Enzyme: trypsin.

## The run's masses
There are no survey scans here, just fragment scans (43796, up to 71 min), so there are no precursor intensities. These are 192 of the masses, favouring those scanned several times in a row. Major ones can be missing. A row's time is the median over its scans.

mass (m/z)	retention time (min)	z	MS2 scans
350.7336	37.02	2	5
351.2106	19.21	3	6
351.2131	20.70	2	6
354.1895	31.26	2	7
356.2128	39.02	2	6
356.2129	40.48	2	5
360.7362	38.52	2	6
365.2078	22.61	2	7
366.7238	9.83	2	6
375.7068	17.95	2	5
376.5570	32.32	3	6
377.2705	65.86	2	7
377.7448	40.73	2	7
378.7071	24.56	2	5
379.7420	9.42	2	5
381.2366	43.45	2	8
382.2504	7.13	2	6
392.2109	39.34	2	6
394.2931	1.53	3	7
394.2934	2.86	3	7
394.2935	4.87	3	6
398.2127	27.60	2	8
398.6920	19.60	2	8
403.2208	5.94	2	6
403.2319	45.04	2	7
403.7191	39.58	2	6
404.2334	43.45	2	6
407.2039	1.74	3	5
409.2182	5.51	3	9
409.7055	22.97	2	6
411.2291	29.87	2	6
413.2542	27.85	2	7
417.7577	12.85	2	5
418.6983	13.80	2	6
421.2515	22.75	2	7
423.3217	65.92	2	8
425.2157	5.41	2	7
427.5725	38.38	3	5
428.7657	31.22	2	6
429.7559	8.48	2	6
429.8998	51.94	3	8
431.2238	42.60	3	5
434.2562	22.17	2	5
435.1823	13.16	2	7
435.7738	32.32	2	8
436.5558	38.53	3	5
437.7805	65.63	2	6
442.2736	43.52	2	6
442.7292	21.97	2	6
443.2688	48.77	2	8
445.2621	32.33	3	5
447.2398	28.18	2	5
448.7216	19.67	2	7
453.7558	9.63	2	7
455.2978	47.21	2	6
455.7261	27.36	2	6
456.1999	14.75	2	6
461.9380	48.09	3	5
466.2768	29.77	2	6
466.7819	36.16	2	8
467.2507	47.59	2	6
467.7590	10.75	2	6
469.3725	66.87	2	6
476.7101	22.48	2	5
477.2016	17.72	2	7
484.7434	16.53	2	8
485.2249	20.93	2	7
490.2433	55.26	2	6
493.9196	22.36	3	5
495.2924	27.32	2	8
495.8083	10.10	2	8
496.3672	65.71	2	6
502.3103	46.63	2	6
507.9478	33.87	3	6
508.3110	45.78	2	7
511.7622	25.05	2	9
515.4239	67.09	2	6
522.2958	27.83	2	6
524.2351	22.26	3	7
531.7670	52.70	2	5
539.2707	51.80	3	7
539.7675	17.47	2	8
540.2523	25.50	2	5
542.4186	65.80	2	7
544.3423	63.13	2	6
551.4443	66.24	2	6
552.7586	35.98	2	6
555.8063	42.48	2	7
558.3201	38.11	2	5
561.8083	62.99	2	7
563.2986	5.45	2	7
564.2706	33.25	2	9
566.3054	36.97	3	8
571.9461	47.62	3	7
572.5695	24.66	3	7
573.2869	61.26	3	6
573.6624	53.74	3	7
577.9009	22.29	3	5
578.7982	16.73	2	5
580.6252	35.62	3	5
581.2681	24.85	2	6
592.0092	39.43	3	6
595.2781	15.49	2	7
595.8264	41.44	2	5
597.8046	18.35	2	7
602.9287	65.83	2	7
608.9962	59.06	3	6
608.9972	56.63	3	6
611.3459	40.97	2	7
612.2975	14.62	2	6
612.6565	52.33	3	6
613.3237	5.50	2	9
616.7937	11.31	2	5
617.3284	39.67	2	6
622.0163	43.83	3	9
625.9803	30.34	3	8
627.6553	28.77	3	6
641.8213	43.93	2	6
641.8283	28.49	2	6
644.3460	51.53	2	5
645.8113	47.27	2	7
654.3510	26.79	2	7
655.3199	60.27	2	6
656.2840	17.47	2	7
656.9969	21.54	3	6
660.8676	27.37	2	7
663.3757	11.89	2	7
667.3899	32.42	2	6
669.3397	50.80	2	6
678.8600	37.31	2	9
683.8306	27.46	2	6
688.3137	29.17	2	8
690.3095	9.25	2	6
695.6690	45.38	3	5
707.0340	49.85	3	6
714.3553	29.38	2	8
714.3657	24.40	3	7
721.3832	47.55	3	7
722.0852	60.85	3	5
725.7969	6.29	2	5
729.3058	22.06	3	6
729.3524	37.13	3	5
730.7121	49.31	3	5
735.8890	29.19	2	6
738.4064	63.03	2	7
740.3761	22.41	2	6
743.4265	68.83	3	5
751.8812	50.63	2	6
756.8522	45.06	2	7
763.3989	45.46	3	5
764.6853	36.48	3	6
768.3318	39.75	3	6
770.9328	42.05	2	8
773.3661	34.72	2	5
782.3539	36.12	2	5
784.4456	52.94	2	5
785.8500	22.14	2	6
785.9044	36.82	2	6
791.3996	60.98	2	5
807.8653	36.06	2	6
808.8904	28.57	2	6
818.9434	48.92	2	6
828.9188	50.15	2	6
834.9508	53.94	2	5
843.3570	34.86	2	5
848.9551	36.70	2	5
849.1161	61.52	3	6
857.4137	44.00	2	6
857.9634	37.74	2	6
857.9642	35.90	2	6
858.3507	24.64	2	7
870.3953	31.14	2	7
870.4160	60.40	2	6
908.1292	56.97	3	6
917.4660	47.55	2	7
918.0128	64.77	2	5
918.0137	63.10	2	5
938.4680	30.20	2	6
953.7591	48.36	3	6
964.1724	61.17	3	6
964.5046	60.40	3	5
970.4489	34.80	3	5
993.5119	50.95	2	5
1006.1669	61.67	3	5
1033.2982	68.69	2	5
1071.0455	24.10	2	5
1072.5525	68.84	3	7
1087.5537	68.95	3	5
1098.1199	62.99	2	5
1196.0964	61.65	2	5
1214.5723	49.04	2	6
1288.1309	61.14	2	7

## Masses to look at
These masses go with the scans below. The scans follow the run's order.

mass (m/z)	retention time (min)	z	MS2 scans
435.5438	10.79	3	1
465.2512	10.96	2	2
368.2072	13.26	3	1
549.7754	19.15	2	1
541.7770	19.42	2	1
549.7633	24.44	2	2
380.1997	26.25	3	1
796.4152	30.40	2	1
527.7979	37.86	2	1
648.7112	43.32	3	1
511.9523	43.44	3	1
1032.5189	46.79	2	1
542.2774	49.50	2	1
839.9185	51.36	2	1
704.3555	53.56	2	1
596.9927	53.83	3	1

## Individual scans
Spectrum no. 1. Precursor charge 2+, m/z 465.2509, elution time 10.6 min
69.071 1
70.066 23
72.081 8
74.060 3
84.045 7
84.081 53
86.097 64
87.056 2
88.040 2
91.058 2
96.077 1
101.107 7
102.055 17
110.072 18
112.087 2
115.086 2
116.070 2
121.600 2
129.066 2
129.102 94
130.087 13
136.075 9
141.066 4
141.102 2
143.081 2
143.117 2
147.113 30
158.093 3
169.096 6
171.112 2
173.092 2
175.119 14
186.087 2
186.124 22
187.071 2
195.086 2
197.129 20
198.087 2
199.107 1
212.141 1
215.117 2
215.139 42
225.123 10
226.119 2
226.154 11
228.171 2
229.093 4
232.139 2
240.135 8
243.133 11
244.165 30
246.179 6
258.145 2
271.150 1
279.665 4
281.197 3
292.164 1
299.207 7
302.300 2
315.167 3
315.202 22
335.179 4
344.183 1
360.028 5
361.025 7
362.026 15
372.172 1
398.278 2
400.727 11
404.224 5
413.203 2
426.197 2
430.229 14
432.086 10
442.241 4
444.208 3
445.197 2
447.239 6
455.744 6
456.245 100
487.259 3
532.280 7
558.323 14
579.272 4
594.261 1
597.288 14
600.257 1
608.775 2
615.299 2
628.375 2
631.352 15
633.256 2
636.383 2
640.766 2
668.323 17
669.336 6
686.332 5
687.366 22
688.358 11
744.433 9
Peak identities:
70.07  imm(P)
84.05  imm(E-H2O)
84.08  imm(K-NH3)
86.10  imm(L/I)
88.04  imm(D)
101.11  imm(K)
102.06  a1
129.10  y1-H2O
130.09  y1-NH3
141.10  int. AP-CO
147.11  y1
169.10  int. AP
187.07  int. DA
215.14  a2
225.12  b2-H2O
226.15  y2-H2O
240.14  int. EK-H2O
243.13  b2
244.17  y2
258.15  int. EK
271.15  y5-NH3^2
279.67  y5^2
315.17  int. KDA
315.20  y3
335.18  y6-H2O^2
344.18  y6^2
372.17  b3
400.73  y7^2
413.20  y4-NH3
430.23  y4
444.21  int. EKDA
456.25  prec-H2O^2
558.32  y5
597.29  b5-H2O
615.30  b5
668.32  b6-H2O
686.33  b6
687.37  y6
Top hit: ELEKDAPK
P(correct): 99%

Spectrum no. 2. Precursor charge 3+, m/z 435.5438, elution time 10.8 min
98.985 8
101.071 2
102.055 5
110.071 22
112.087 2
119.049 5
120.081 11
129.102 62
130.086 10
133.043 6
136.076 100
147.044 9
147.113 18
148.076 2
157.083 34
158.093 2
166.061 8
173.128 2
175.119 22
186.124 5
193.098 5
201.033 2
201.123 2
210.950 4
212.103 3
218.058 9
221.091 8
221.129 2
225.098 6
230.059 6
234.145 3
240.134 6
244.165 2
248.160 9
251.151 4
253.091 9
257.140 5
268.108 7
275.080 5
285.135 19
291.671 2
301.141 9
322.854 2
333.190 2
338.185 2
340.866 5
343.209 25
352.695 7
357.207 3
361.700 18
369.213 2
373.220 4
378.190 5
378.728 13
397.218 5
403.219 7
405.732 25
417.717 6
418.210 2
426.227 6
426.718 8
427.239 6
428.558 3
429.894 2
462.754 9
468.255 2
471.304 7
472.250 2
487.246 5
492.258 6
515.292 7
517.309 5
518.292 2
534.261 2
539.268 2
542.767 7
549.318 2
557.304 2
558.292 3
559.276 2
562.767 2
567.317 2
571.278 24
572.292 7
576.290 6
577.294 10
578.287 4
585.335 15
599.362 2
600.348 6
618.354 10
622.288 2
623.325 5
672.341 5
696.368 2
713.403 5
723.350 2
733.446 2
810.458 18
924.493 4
Peak identities:
101.07  imm(Q)
112.09  imm(R-NH3)
133.04  imm(C(cam))
136.08  imm(Y)
158.09  y1-NH3
175.12  y1
193.10  a2
221.09  b2
291.67  y5-NH3^2
343.21  y3
357.21  y6^2
397.22  y7-NH3^2
405.73  y7^2
462.75  y8^2
468.26  int. PNQK
471.30  y4
534.26  y9-NH3^2
542.77  y9^2
562.77  y10-NH3^2
571.28  y10^2
599.36  y5
696.37  y6-NH3
713.40  y6
810.46  y7
924.49  y8
Top hit: YGC(+57.02)NPNQKPAR
P(correct): 99%

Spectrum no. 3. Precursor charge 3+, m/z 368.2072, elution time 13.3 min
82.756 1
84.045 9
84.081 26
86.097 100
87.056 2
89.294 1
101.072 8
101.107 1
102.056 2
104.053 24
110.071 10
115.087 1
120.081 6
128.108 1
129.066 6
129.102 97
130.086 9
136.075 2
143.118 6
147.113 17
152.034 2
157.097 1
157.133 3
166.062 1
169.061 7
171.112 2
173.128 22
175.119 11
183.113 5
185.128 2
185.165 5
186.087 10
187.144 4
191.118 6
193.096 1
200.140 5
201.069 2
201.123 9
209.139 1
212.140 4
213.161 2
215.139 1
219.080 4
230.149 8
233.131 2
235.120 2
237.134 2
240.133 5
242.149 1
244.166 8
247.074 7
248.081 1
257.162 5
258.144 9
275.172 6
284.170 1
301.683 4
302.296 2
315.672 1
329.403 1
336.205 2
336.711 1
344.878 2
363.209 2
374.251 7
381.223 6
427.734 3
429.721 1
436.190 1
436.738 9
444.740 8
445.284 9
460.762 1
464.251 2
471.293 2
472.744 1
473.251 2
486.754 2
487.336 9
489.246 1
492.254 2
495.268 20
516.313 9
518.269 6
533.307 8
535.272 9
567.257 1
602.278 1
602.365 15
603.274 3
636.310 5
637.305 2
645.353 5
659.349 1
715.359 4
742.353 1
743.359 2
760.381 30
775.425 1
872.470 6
Peak identities:
84.05  imm(E-H2O)
84.08  imm(K-NH3)
86.10  imm(L/I)
101.07  imm(Q)
101.11  imm(K)
102.06  imm(E)
129.10  y1-H2O
130.09  y1-NH3
147.11  y1
187.14  a2
215.14  b2
242.15  int. AGL
257.16  y2-H2O
258.14  y2-NH3
275.17  y2
444.74  y8^2
486.75  y9-NH3^2
495.27  y9^2
516.31  y5
645.35  y6
715.36  b7
743.36  y7-NH3
760.38  y7
Top hit: ITKDEAGLQK
P(correct): 99%

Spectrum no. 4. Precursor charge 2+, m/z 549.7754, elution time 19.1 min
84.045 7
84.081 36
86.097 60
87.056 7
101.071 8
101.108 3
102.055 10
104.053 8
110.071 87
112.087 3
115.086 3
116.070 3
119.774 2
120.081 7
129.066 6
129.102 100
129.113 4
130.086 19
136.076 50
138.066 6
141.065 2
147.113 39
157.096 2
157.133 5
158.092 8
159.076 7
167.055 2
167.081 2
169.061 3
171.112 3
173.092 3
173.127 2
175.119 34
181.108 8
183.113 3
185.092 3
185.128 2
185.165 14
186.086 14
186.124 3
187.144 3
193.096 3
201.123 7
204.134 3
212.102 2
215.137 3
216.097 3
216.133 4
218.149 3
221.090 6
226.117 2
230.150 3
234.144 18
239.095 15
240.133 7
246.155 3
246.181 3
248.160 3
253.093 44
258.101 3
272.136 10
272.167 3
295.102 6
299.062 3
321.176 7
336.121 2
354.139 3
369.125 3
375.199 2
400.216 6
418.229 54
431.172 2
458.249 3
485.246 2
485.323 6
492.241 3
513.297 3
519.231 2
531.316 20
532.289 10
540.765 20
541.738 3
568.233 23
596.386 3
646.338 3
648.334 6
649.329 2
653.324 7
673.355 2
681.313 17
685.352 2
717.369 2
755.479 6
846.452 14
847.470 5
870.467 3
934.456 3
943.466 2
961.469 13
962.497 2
Peak identities:
84.08  imm(K-NH3)
86.10  imm(L/I)
101.11  imm(K)
110.07  imm(H)
129.10  y1-H2O
130.09  y1-NH3
141.07  int. AS-H2O
147.11  y1
157.10  int. P(+15.99)A-CO
159.08  int. AS
173.13  int. TV-CO
183.11  int. TV-H2O
185.09  int. P(+15.99)A
201.12  int. TV
216.13  y2-H2O
234.14  y2
253.09  b2
354.14  b3
400.22  y4-H2O
418.23  y4
513.30  y5-H2O
531.32  y5
540.77  prec-H2O^2
568.23  b5
646.34  y6
653.32  a6
681.31  b6
846.45  y8
943.47  y9-H2O
961.47  y9
Top hit: HDTVDIP(+15.99)ASK
P(correct): 50%
Next best: anything else, probability 50%

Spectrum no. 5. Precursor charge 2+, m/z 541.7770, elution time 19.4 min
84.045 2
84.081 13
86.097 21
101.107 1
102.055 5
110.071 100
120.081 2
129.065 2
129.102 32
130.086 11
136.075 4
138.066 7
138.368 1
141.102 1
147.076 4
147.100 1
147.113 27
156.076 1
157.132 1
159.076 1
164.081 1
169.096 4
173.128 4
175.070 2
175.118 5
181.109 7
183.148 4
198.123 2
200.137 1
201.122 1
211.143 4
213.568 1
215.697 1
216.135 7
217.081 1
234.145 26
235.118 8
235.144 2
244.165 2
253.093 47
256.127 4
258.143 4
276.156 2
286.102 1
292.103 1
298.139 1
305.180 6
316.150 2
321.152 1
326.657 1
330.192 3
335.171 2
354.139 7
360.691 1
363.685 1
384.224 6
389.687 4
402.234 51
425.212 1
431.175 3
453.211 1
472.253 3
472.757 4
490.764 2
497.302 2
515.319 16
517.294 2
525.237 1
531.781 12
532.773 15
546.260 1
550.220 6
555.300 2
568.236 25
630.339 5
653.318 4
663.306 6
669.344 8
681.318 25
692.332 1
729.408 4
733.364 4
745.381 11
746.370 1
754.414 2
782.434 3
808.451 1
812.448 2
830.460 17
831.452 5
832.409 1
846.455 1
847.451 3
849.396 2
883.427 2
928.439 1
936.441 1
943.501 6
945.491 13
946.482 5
Peak identities:
84.08  imm(K-NH3)
86.10  imm(L/I)
101.11  imm(K)
110.07  imm(H)
129.10  y1-H2O
130.09  y1-NH3
141.10  int. PA-CO
147.11  y1
159.08  int. AS
169.10  int. PA
173.13  int. TV-CO
183.15  int. IP-CO
201.12  int. TV
211.14  int. IP
216.14  y2-H2O
217.08  int. DT
234.15  y2
253.09  b2
256.13  int. PAS
298.14  int. DTV-H2O
305.18  y3
316.15  int. DTV
354.14  b3
384.22  y4-H2O
389.69  b7^2
402.23  y4
425.21  b8^2
431.18  int. DTVD
453.21  b4
497.30  y5-H2O
515.32  y5
532.77  prec-H2O^2
550.22  b5-H2O
568.24  b5
630.34  y6
663.31  b6-H2O
681.32  b6
729.41  y7
812.45  y8-H2O
830.46  y8
849.40  b8
936.44  b9
945.49  y9
Top hit: HDTVDIPASK
P(correct): 99%

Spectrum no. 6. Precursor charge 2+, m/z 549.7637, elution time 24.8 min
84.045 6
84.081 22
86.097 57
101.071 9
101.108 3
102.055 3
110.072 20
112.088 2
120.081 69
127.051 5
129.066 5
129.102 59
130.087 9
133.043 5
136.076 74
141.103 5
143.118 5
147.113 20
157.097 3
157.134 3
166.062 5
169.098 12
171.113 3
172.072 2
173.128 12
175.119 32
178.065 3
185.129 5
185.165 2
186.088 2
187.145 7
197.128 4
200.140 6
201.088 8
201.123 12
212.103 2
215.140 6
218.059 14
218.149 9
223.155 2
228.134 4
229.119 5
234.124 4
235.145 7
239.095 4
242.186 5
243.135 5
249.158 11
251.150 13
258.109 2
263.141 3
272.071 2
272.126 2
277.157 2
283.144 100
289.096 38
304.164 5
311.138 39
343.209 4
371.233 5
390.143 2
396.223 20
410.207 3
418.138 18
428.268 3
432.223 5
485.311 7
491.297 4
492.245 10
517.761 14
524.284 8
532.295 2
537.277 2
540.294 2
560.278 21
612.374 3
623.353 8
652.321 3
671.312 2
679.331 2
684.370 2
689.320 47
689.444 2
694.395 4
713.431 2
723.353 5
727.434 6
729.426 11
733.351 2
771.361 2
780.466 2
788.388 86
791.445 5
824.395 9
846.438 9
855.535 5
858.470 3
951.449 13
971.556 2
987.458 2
Peak identities:
84.05  imm(E-H2O)
101.07  imm(Q)
102.06  imm(E)
112.09  imm(R-NH3)
120.08  imm(F)
136.08  imm(Y)
175.12  y1
201.12  int. VE-CO
229.12  int. VE
235.15  int. YV-CO
258.11  int. EQ
263.14  int. YV
272.13  y4-NH3^2
283.14  a2
304.16  y2
311.14  b2
410.21  b3
432.22  y3
560.28  y4
671.31  y5-H2O
689.32  y5
771.36  y6-NH3
788.39  y6
951.45  y7
Top hit: FYVEQQER
P(correct): 99%

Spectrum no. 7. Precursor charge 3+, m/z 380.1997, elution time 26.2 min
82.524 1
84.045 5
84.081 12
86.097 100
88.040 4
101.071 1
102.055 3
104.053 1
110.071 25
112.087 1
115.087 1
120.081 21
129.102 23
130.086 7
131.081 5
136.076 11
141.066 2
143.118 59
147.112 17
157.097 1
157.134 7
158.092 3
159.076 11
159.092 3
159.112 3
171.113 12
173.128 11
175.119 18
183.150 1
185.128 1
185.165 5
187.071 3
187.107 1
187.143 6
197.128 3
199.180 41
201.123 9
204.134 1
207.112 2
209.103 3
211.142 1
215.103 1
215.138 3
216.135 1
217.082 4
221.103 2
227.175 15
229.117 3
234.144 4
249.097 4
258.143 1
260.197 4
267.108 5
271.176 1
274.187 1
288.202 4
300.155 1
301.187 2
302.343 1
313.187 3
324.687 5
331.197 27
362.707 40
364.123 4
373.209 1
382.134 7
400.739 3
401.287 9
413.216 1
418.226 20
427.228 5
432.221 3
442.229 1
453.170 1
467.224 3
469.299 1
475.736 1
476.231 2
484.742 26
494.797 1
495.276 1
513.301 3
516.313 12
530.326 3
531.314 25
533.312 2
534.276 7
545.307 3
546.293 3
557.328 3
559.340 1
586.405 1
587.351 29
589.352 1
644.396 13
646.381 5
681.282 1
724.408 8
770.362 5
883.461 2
Peak identities:
84.05  imm(E-H2O)
86.10  imm(L/I)
88.04  imm(D)
102.06  imm(E)
110.07  imm(H)
112.09  imm(R-NH3)
143.12  a2
158.09  y1-NH3
159.08  int. AD-CO
171.11  b2
175.12  y1
187.07  int. AD
187.11  int. VD-CO
199.18  int. LL-CO
201.12  int. DL-CO
209.10  int. HA
215.10  int. VD
227.18  int. LL
229.12  int. DL
249.10  int. EH-H2O
258.14  a3
267.11  int. EH
271.18  y2-NH3
288.20  y2
300.16  int. ADL
362.71  y6^2
364.12  int. DEH-H2O
382.13  int. DEH
401.29  y3
418.23  y7-H2O^2
427.23  y7^2
453.17  int. DEHA
475.74  y8-H2O^2
476.23  y8-NH3^2
484.74  y8^2
516.31  y4
534.28  y9^2
587.35  y5
724.41  y6
Top hit: AVDEHADLLR
P(correct): 99%

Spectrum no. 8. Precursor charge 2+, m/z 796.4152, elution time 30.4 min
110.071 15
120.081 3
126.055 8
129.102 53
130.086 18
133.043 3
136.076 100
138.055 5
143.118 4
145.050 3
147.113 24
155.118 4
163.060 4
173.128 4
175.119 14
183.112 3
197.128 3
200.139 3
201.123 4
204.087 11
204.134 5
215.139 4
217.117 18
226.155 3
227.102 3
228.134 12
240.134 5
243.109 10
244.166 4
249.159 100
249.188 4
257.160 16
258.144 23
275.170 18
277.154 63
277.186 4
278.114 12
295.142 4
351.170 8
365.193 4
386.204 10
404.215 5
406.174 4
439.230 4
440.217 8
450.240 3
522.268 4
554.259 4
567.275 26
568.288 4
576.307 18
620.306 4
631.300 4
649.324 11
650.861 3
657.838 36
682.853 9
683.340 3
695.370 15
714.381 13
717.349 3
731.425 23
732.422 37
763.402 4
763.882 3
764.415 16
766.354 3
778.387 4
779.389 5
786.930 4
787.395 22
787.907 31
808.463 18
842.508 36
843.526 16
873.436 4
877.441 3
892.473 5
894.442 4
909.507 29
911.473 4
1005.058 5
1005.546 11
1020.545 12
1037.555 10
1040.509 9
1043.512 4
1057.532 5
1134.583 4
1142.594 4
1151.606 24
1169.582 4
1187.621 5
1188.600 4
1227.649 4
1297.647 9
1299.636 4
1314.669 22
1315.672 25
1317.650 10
Peak identities:
110.07  imm(H)
129.10  y1-H2O
130.09  y1-NH3
147.11  y1
200.14  a2
204.13  y2
228.13  b2
351.17  y3
365.19  b3
450.24  y4
522.27  b9^2
631.30  b5
682.85  y12^2
764.42  prec-CH4SO^2
787.91  prec-NH3^2
1142.59  b10
1227.65  y11
Top hit: NLHHELELGVVM(+15.99)GK
P(correct): 65%
Next best: anything else, probability 35%

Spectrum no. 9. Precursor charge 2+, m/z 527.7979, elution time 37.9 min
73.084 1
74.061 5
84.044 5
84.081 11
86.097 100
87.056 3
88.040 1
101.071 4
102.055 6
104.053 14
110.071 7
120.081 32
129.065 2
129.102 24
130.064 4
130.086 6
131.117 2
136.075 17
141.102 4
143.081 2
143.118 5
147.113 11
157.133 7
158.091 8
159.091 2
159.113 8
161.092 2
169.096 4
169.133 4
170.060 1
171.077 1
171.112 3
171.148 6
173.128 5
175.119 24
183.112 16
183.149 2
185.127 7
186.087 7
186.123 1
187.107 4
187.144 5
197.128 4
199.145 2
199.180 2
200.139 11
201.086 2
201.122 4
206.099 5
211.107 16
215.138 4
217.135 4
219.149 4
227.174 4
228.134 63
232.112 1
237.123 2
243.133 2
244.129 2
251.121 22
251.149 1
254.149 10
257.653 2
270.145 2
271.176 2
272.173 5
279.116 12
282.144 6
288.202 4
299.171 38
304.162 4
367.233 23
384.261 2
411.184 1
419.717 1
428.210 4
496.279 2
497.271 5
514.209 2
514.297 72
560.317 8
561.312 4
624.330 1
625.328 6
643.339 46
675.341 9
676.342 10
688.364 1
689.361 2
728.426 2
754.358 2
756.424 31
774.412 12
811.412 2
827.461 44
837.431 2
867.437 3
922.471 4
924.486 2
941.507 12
Peak identities:
84.04  imm(E-H2O)
86.10  imm(L/I)
87.06  a1
102.06  imm(E)
158.09  a2
175.12  y1
186.09  b2
257.65  y4^2
271.18  a3
272.17  y2
282.14  b3-NH3
299.17  b3
497.27  y4-NH3
514.30  y4
625.33  y5-H2O
643.34  y5
756.42  y6
Top hit: NAILEELPR
P(correct): 75%
Next best: anything else, probability 25%

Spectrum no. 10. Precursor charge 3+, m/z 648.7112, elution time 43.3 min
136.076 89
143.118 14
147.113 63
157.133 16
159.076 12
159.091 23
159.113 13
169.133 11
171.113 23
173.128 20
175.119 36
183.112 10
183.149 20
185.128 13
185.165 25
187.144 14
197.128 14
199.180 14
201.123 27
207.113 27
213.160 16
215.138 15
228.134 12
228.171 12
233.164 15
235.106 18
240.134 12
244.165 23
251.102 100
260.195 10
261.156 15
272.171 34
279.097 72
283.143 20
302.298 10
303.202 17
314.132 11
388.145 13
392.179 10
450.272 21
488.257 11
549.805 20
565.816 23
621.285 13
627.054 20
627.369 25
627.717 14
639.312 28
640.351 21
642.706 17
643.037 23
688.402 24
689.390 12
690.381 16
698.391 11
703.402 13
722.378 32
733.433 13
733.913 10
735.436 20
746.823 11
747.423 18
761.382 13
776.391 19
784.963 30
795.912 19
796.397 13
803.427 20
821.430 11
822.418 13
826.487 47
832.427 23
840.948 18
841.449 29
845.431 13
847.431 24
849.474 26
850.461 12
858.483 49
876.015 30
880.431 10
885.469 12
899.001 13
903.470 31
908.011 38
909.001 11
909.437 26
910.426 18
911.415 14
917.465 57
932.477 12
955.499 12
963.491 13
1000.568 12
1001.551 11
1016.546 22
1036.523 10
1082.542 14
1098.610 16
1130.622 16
Peak identities:
147.11  y1
228.17  b2
303.20  y3
450.27  y4
640.35  b12-H2O^2
642.71  prec-NH3^3
643.04  prec-NH3^3 isotope
689.39  b13-NH3^2
703.40  y7
735.44  y14^2
747.42  b14^2
784.96  y15^2
840.95  b16-NH3^2
841.45  b16-NH3^2 isotope
849.47  b16^2
858.48  y16^2
876.02  y17-CH4SO^2
899.00  b17^2
908.01  y17^2
1000.57  y10
Top hit: KVM(+15.99)VALREPSLGPVFGVK via the M+1 peak
P(correct): 99%

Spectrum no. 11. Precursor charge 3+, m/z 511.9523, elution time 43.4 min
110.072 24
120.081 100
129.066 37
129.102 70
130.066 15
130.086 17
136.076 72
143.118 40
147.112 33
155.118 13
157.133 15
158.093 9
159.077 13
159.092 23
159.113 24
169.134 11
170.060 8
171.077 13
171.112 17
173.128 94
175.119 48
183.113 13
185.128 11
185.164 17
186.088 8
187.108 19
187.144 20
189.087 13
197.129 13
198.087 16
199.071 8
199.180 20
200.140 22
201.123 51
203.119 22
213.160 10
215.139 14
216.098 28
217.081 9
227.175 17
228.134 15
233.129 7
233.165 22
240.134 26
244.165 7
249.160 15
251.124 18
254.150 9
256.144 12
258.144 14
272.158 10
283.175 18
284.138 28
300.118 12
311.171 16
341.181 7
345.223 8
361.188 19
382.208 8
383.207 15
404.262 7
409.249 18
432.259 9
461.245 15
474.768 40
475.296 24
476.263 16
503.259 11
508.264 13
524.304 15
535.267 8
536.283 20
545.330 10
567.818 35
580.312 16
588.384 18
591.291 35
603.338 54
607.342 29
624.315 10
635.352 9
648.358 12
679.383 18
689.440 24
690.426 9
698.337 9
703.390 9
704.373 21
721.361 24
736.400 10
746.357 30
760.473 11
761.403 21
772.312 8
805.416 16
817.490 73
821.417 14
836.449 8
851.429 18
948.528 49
Peak identities:
129.07  b2
158.09  y1-NH3
175.12  y1
198.09  b3-H2O
216.10  b3
240.13  int. ASV-H2O
258.14  int. ASV
311.17  b4-H2O
345.22  y6^2
382.21  b5-H2O
404.26  y3
409.25  y8^2
474.77  y9^2
475.30  y4
524.30  y10^2
567.82  y11^2
588.38  y5
603.34  y12^2
689.44  y6
703.39  y14^2
760.47  y7
817.49  y8
948.53  y9
Top hit: GASLASVMGATLATKR
P(correct): 99%

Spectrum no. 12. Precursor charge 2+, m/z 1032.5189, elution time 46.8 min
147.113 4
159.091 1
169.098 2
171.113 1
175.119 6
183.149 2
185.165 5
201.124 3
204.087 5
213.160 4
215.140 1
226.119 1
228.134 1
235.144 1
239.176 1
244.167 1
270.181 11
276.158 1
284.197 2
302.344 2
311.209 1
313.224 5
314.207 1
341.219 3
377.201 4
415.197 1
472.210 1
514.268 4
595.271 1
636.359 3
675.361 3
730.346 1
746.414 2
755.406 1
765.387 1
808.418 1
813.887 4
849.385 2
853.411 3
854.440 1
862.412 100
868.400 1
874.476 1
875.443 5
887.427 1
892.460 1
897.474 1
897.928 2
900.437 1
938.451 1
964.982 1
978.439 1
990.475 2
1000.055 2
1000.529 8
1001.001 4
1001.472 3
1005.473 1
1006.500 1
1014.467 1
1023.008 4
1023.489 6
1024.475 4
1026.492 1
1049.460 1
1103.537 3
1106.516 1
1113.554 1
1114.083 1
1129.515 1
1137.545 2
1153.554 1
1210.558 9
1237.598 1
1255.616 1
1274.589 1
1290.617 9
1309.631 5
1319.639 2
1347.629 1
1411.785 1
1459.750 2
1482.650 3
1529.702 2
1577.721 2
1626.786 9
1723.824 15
Peak identities:
147.11  y1
169.10  int. AP
185.17  a2
213.16  b2
215.14  int. LT
226.12  int. GAP
228.13  int. VGA
270.18  b3
276.16  y2
313.22  a4
341.22  b4
377.20  y3
415.20  int. PPGY
514.27  int. PPGYV
675.36  y6
746.41  y7
755.41  b8
813.89  y15^2
853.41  y16-H2O^2
862.41  y16^2
875.44  y8
897.93  y17^2
990.48  y9
1153.55  y10
1210.56  y11
1309.63  y12
1529.70  y14
1626.79  y15
1723.82  y16
Top hit: LVGAPPGYVGYDEAGQLTEK
P(correct): 99%

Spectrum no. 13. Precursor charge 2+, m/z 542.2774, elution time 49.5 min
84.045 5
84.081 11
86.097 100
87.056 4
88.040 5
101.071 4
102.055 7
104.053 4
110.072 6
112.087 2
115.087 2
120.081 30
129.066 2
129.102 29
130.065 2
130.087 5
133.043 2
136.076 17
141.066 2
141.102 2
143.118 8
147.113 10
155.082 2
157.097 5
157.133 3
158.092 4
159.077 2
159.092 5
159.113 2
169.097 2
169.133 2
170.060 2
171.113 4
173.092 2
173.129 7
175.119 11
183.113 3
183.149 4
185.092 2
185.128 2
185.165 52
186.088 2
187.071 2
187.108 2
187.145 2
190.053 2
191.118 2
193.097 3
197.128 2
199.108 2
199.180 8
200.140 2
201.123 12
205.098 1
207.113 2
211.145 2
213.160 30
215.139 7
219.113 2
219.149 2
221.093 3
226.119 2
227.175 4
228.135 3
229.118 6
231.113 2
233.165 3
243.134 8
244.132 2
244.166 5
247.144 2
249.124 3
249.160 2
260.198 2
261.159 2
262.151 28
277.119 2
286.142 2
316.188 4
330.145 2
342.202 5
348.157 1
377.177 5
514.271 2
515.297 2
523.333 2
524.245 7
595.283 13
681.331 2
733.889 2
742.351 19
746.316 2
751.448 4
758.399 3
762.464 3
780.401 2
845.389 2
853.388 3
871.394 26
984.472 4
Peak identities:
84.05  imm(E-H2O)
86.10  imm(L/I)
88.04  imm(D)
102.06  imm(E)
112.09  imm(R-NH3)
120.08  imm(F)
158.09  y1-NH3
175.12  y1
185.17  a2
191.12  int. FA-CO
213.16  b2
215.14  int. LE-CO
219.11  int. FA
243.13  int. LE
249.12  int. EF-CO
262.15  y2
277.12  int. EF
330.15  int. EFA-H2O
342.20  b3
348.16  int. EFA
377.18  y3
524.25  y4
595.28  y5
742.35  y6
853.39  y7-H2O
871.39  y7
984.47  y8
Top hit: VLEFAFDSR
P(correct): 99%

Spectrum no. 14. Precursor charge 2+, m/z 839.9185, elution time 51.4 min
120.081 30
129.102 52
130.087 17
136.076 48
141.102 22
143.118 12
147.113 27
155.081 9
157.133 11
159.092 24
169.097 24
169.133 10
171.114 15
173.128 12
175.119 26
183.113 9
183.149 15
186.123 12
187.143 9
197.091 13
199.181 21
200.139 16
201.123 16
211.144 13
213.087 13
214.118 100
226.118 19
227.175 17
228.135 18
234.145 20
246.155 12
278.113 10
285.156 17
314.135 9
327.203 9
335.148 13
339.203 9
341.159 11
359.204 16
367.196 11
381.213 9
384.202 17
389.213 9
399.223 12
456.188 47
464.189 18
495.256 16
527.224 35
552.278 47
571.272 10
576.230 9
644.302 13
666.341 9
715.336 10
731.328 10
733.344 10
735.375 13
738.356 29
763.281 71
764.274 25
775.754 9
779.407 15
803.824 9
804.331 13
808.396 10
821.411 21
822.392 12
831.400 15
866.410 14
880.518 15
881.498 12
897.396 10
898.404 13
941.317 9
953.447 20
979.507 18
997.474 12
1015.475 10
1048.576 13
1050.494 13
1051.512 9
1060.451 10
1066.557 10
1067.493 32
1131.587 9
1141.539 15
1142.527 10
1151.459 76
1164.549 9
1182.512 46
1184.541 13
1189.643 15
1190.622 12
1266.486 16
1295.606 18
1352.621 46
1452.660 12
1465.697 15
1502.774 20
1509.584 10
Peak identities:
120.08  imm(F)
129.10  y1-H2O
130.09  y1-NH3
147.11  y1
159.09  imm(W)
186.12  a2
197.09  b2-NH3
214.12  b2
234.15  y2
285.16  int. NLG
327.20  b3
367.20  b4-NH3
381.21  y3
399.22  int. LGLD
495.26  y5
552.28  y6
738.36  y7
831.40  prec-NH3^2
953.45  y9
1067.49  y10
1182.51  y11
1295.61  y12
1352.62  y13
1465.70  y14
Top hit: VNLGLDNNTWGGGFSK
P(correct): 90%

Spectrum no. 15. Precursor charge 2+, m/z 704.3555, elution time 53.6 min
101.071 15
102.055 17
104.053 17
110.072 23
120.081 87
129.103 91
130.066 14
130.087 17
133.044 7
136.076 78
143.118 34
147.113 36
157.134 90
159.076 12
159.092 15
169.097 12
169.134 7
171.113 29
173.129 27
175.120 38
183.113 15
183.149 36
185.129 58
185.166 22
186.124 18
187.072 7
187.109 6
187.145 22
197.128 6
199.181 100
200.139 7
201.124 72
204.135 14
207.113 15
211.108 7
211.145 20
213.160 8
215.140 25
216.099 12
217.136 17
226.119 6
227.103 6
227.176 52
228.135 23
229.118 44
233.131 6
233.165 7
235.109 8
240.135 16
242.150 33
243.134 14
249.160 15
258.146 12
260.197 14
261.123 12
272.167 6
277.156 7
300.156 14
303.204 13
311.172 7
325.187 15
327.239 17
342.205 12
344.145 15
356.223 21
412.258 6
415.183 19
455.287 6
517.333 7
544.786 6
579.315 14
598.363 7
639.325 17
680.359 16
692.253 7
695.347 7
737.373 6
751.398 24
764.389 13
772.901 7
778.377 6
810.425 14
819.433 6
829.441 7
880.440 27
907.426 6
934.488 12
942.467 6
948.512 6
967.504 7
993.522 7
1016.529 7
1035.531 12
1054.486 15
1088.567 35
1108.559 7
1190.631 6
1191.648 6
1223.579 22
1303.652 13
Peak identities:
102.06  imm(E)
120.08  imm(F)
129.10  y1-H2O
130.09  y1-NH3
147.11  y1
157.13  a2
185.13  b2
186.12  y2-H2O
187.11  y2-NH3
204.14  y2
300.16  b3
303.20  y3
344.15  int. LDD
415.18  b4
579.32  y5
680.36  y6
695.35  prec-H2O^2
751.40  y7
880.44  y8
993.52  y9
1108.56  y10
1223.58  y11
Top hit: ALDDLEATFEVGK
P(correct): 99%

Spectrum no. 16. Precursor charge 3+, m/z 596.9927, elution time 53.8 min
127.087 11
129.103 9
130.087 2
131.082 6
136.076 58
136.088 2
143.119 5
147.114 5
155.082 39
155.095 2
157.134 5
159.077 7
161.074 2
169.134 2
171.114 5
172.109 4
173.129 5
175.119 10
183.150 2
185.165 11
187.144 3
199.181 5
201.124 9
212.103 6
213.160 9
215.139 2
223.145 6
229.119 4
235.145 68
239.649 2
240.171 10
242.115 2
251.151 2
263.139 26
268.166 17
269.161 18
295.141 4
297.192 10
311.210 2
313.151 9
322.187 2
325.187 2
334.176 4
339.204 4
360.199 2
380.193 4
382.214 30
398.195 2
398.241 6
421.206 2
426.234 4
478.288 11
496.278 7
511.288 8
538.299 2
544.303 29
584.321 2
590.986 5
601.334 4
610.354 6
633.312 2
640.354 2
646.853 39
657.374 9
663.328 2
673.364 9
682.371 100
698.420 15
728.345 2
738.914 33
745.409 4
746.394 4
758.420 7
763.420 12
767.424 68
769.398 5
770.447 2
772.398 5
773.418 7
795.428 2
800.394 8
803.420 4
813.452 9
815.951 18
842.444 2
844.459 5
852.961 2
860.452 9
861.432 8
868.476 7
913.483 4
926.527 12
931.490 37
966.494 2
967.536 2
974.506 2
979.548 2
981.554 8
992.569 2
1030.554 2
Peak identities:
127.09  int. GP-CO
131.08  a2
143.12  int. GI-CO
155.08  int. GP
159.08  b2
171.11  int. GI
173.13  int. SL-CO
175.12  y1
201.12  int. SL
212.10  int. GPG
229.12  int. ID
239.65  y3^2
268.17  int. PGI
295.14  b4-H2O
313.15  b4
322.19  y2
325.19  int. GPGI
339.20  int. PGIA
382.21  y6^2
398.24  a5
426.23  b5
478.29  y3
544.30  y9-NH3^2
590.99  prec-H2O^3
633.31  y5-NH3
646.85  y11^2
673.36  y12-H2O^2
682.37  y12^2
738.91  y13^2
745.41  y6-H2O
746.39  y6-NH3
758.42  y14-H2O^2
763.42  y6
767.42  y14^2
815.95  y15^2
844.46  y16^2
861.43  y7-NH3
974.51  y8-NH3
Top hit: TGPGIATSLIDLGDRFR
P(correct): 99%

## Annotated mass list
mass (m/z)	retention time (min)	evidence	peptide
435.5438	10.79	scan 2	YGC(+57.02)NPNQKPAR
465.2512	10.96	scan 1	ELEKDAPK
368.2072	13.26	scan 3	ITKDEAGLQK
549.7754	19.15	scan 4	HDTVDIP(+15.99)ASK (only a guess)
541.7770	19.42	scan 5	HDTVDIPASK
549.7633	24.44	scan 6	FYVEQQER
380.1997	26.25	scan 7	AVDEHADLLR
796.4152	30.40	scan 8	NLHHELELGVVM(+15.99)GK (uncertain)
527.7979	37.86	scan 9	NAILEELPR (uncertain)
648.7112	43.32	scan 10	KVM(+15.99)VALREPSLGPVFGVK via the M+1 peak
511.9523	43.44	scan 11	GASLASVMGATLATKR
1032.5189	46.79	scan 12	LVGAPPGYVGYDEAGQLTEK
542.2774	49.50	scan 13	VLEFAFDSR
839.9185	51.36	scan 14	VNLGLDNNTWGGGFSK
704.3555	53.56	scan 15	ALDDLEATFEVGK
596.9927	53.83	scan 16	TGPGIATSLIDLGDRFR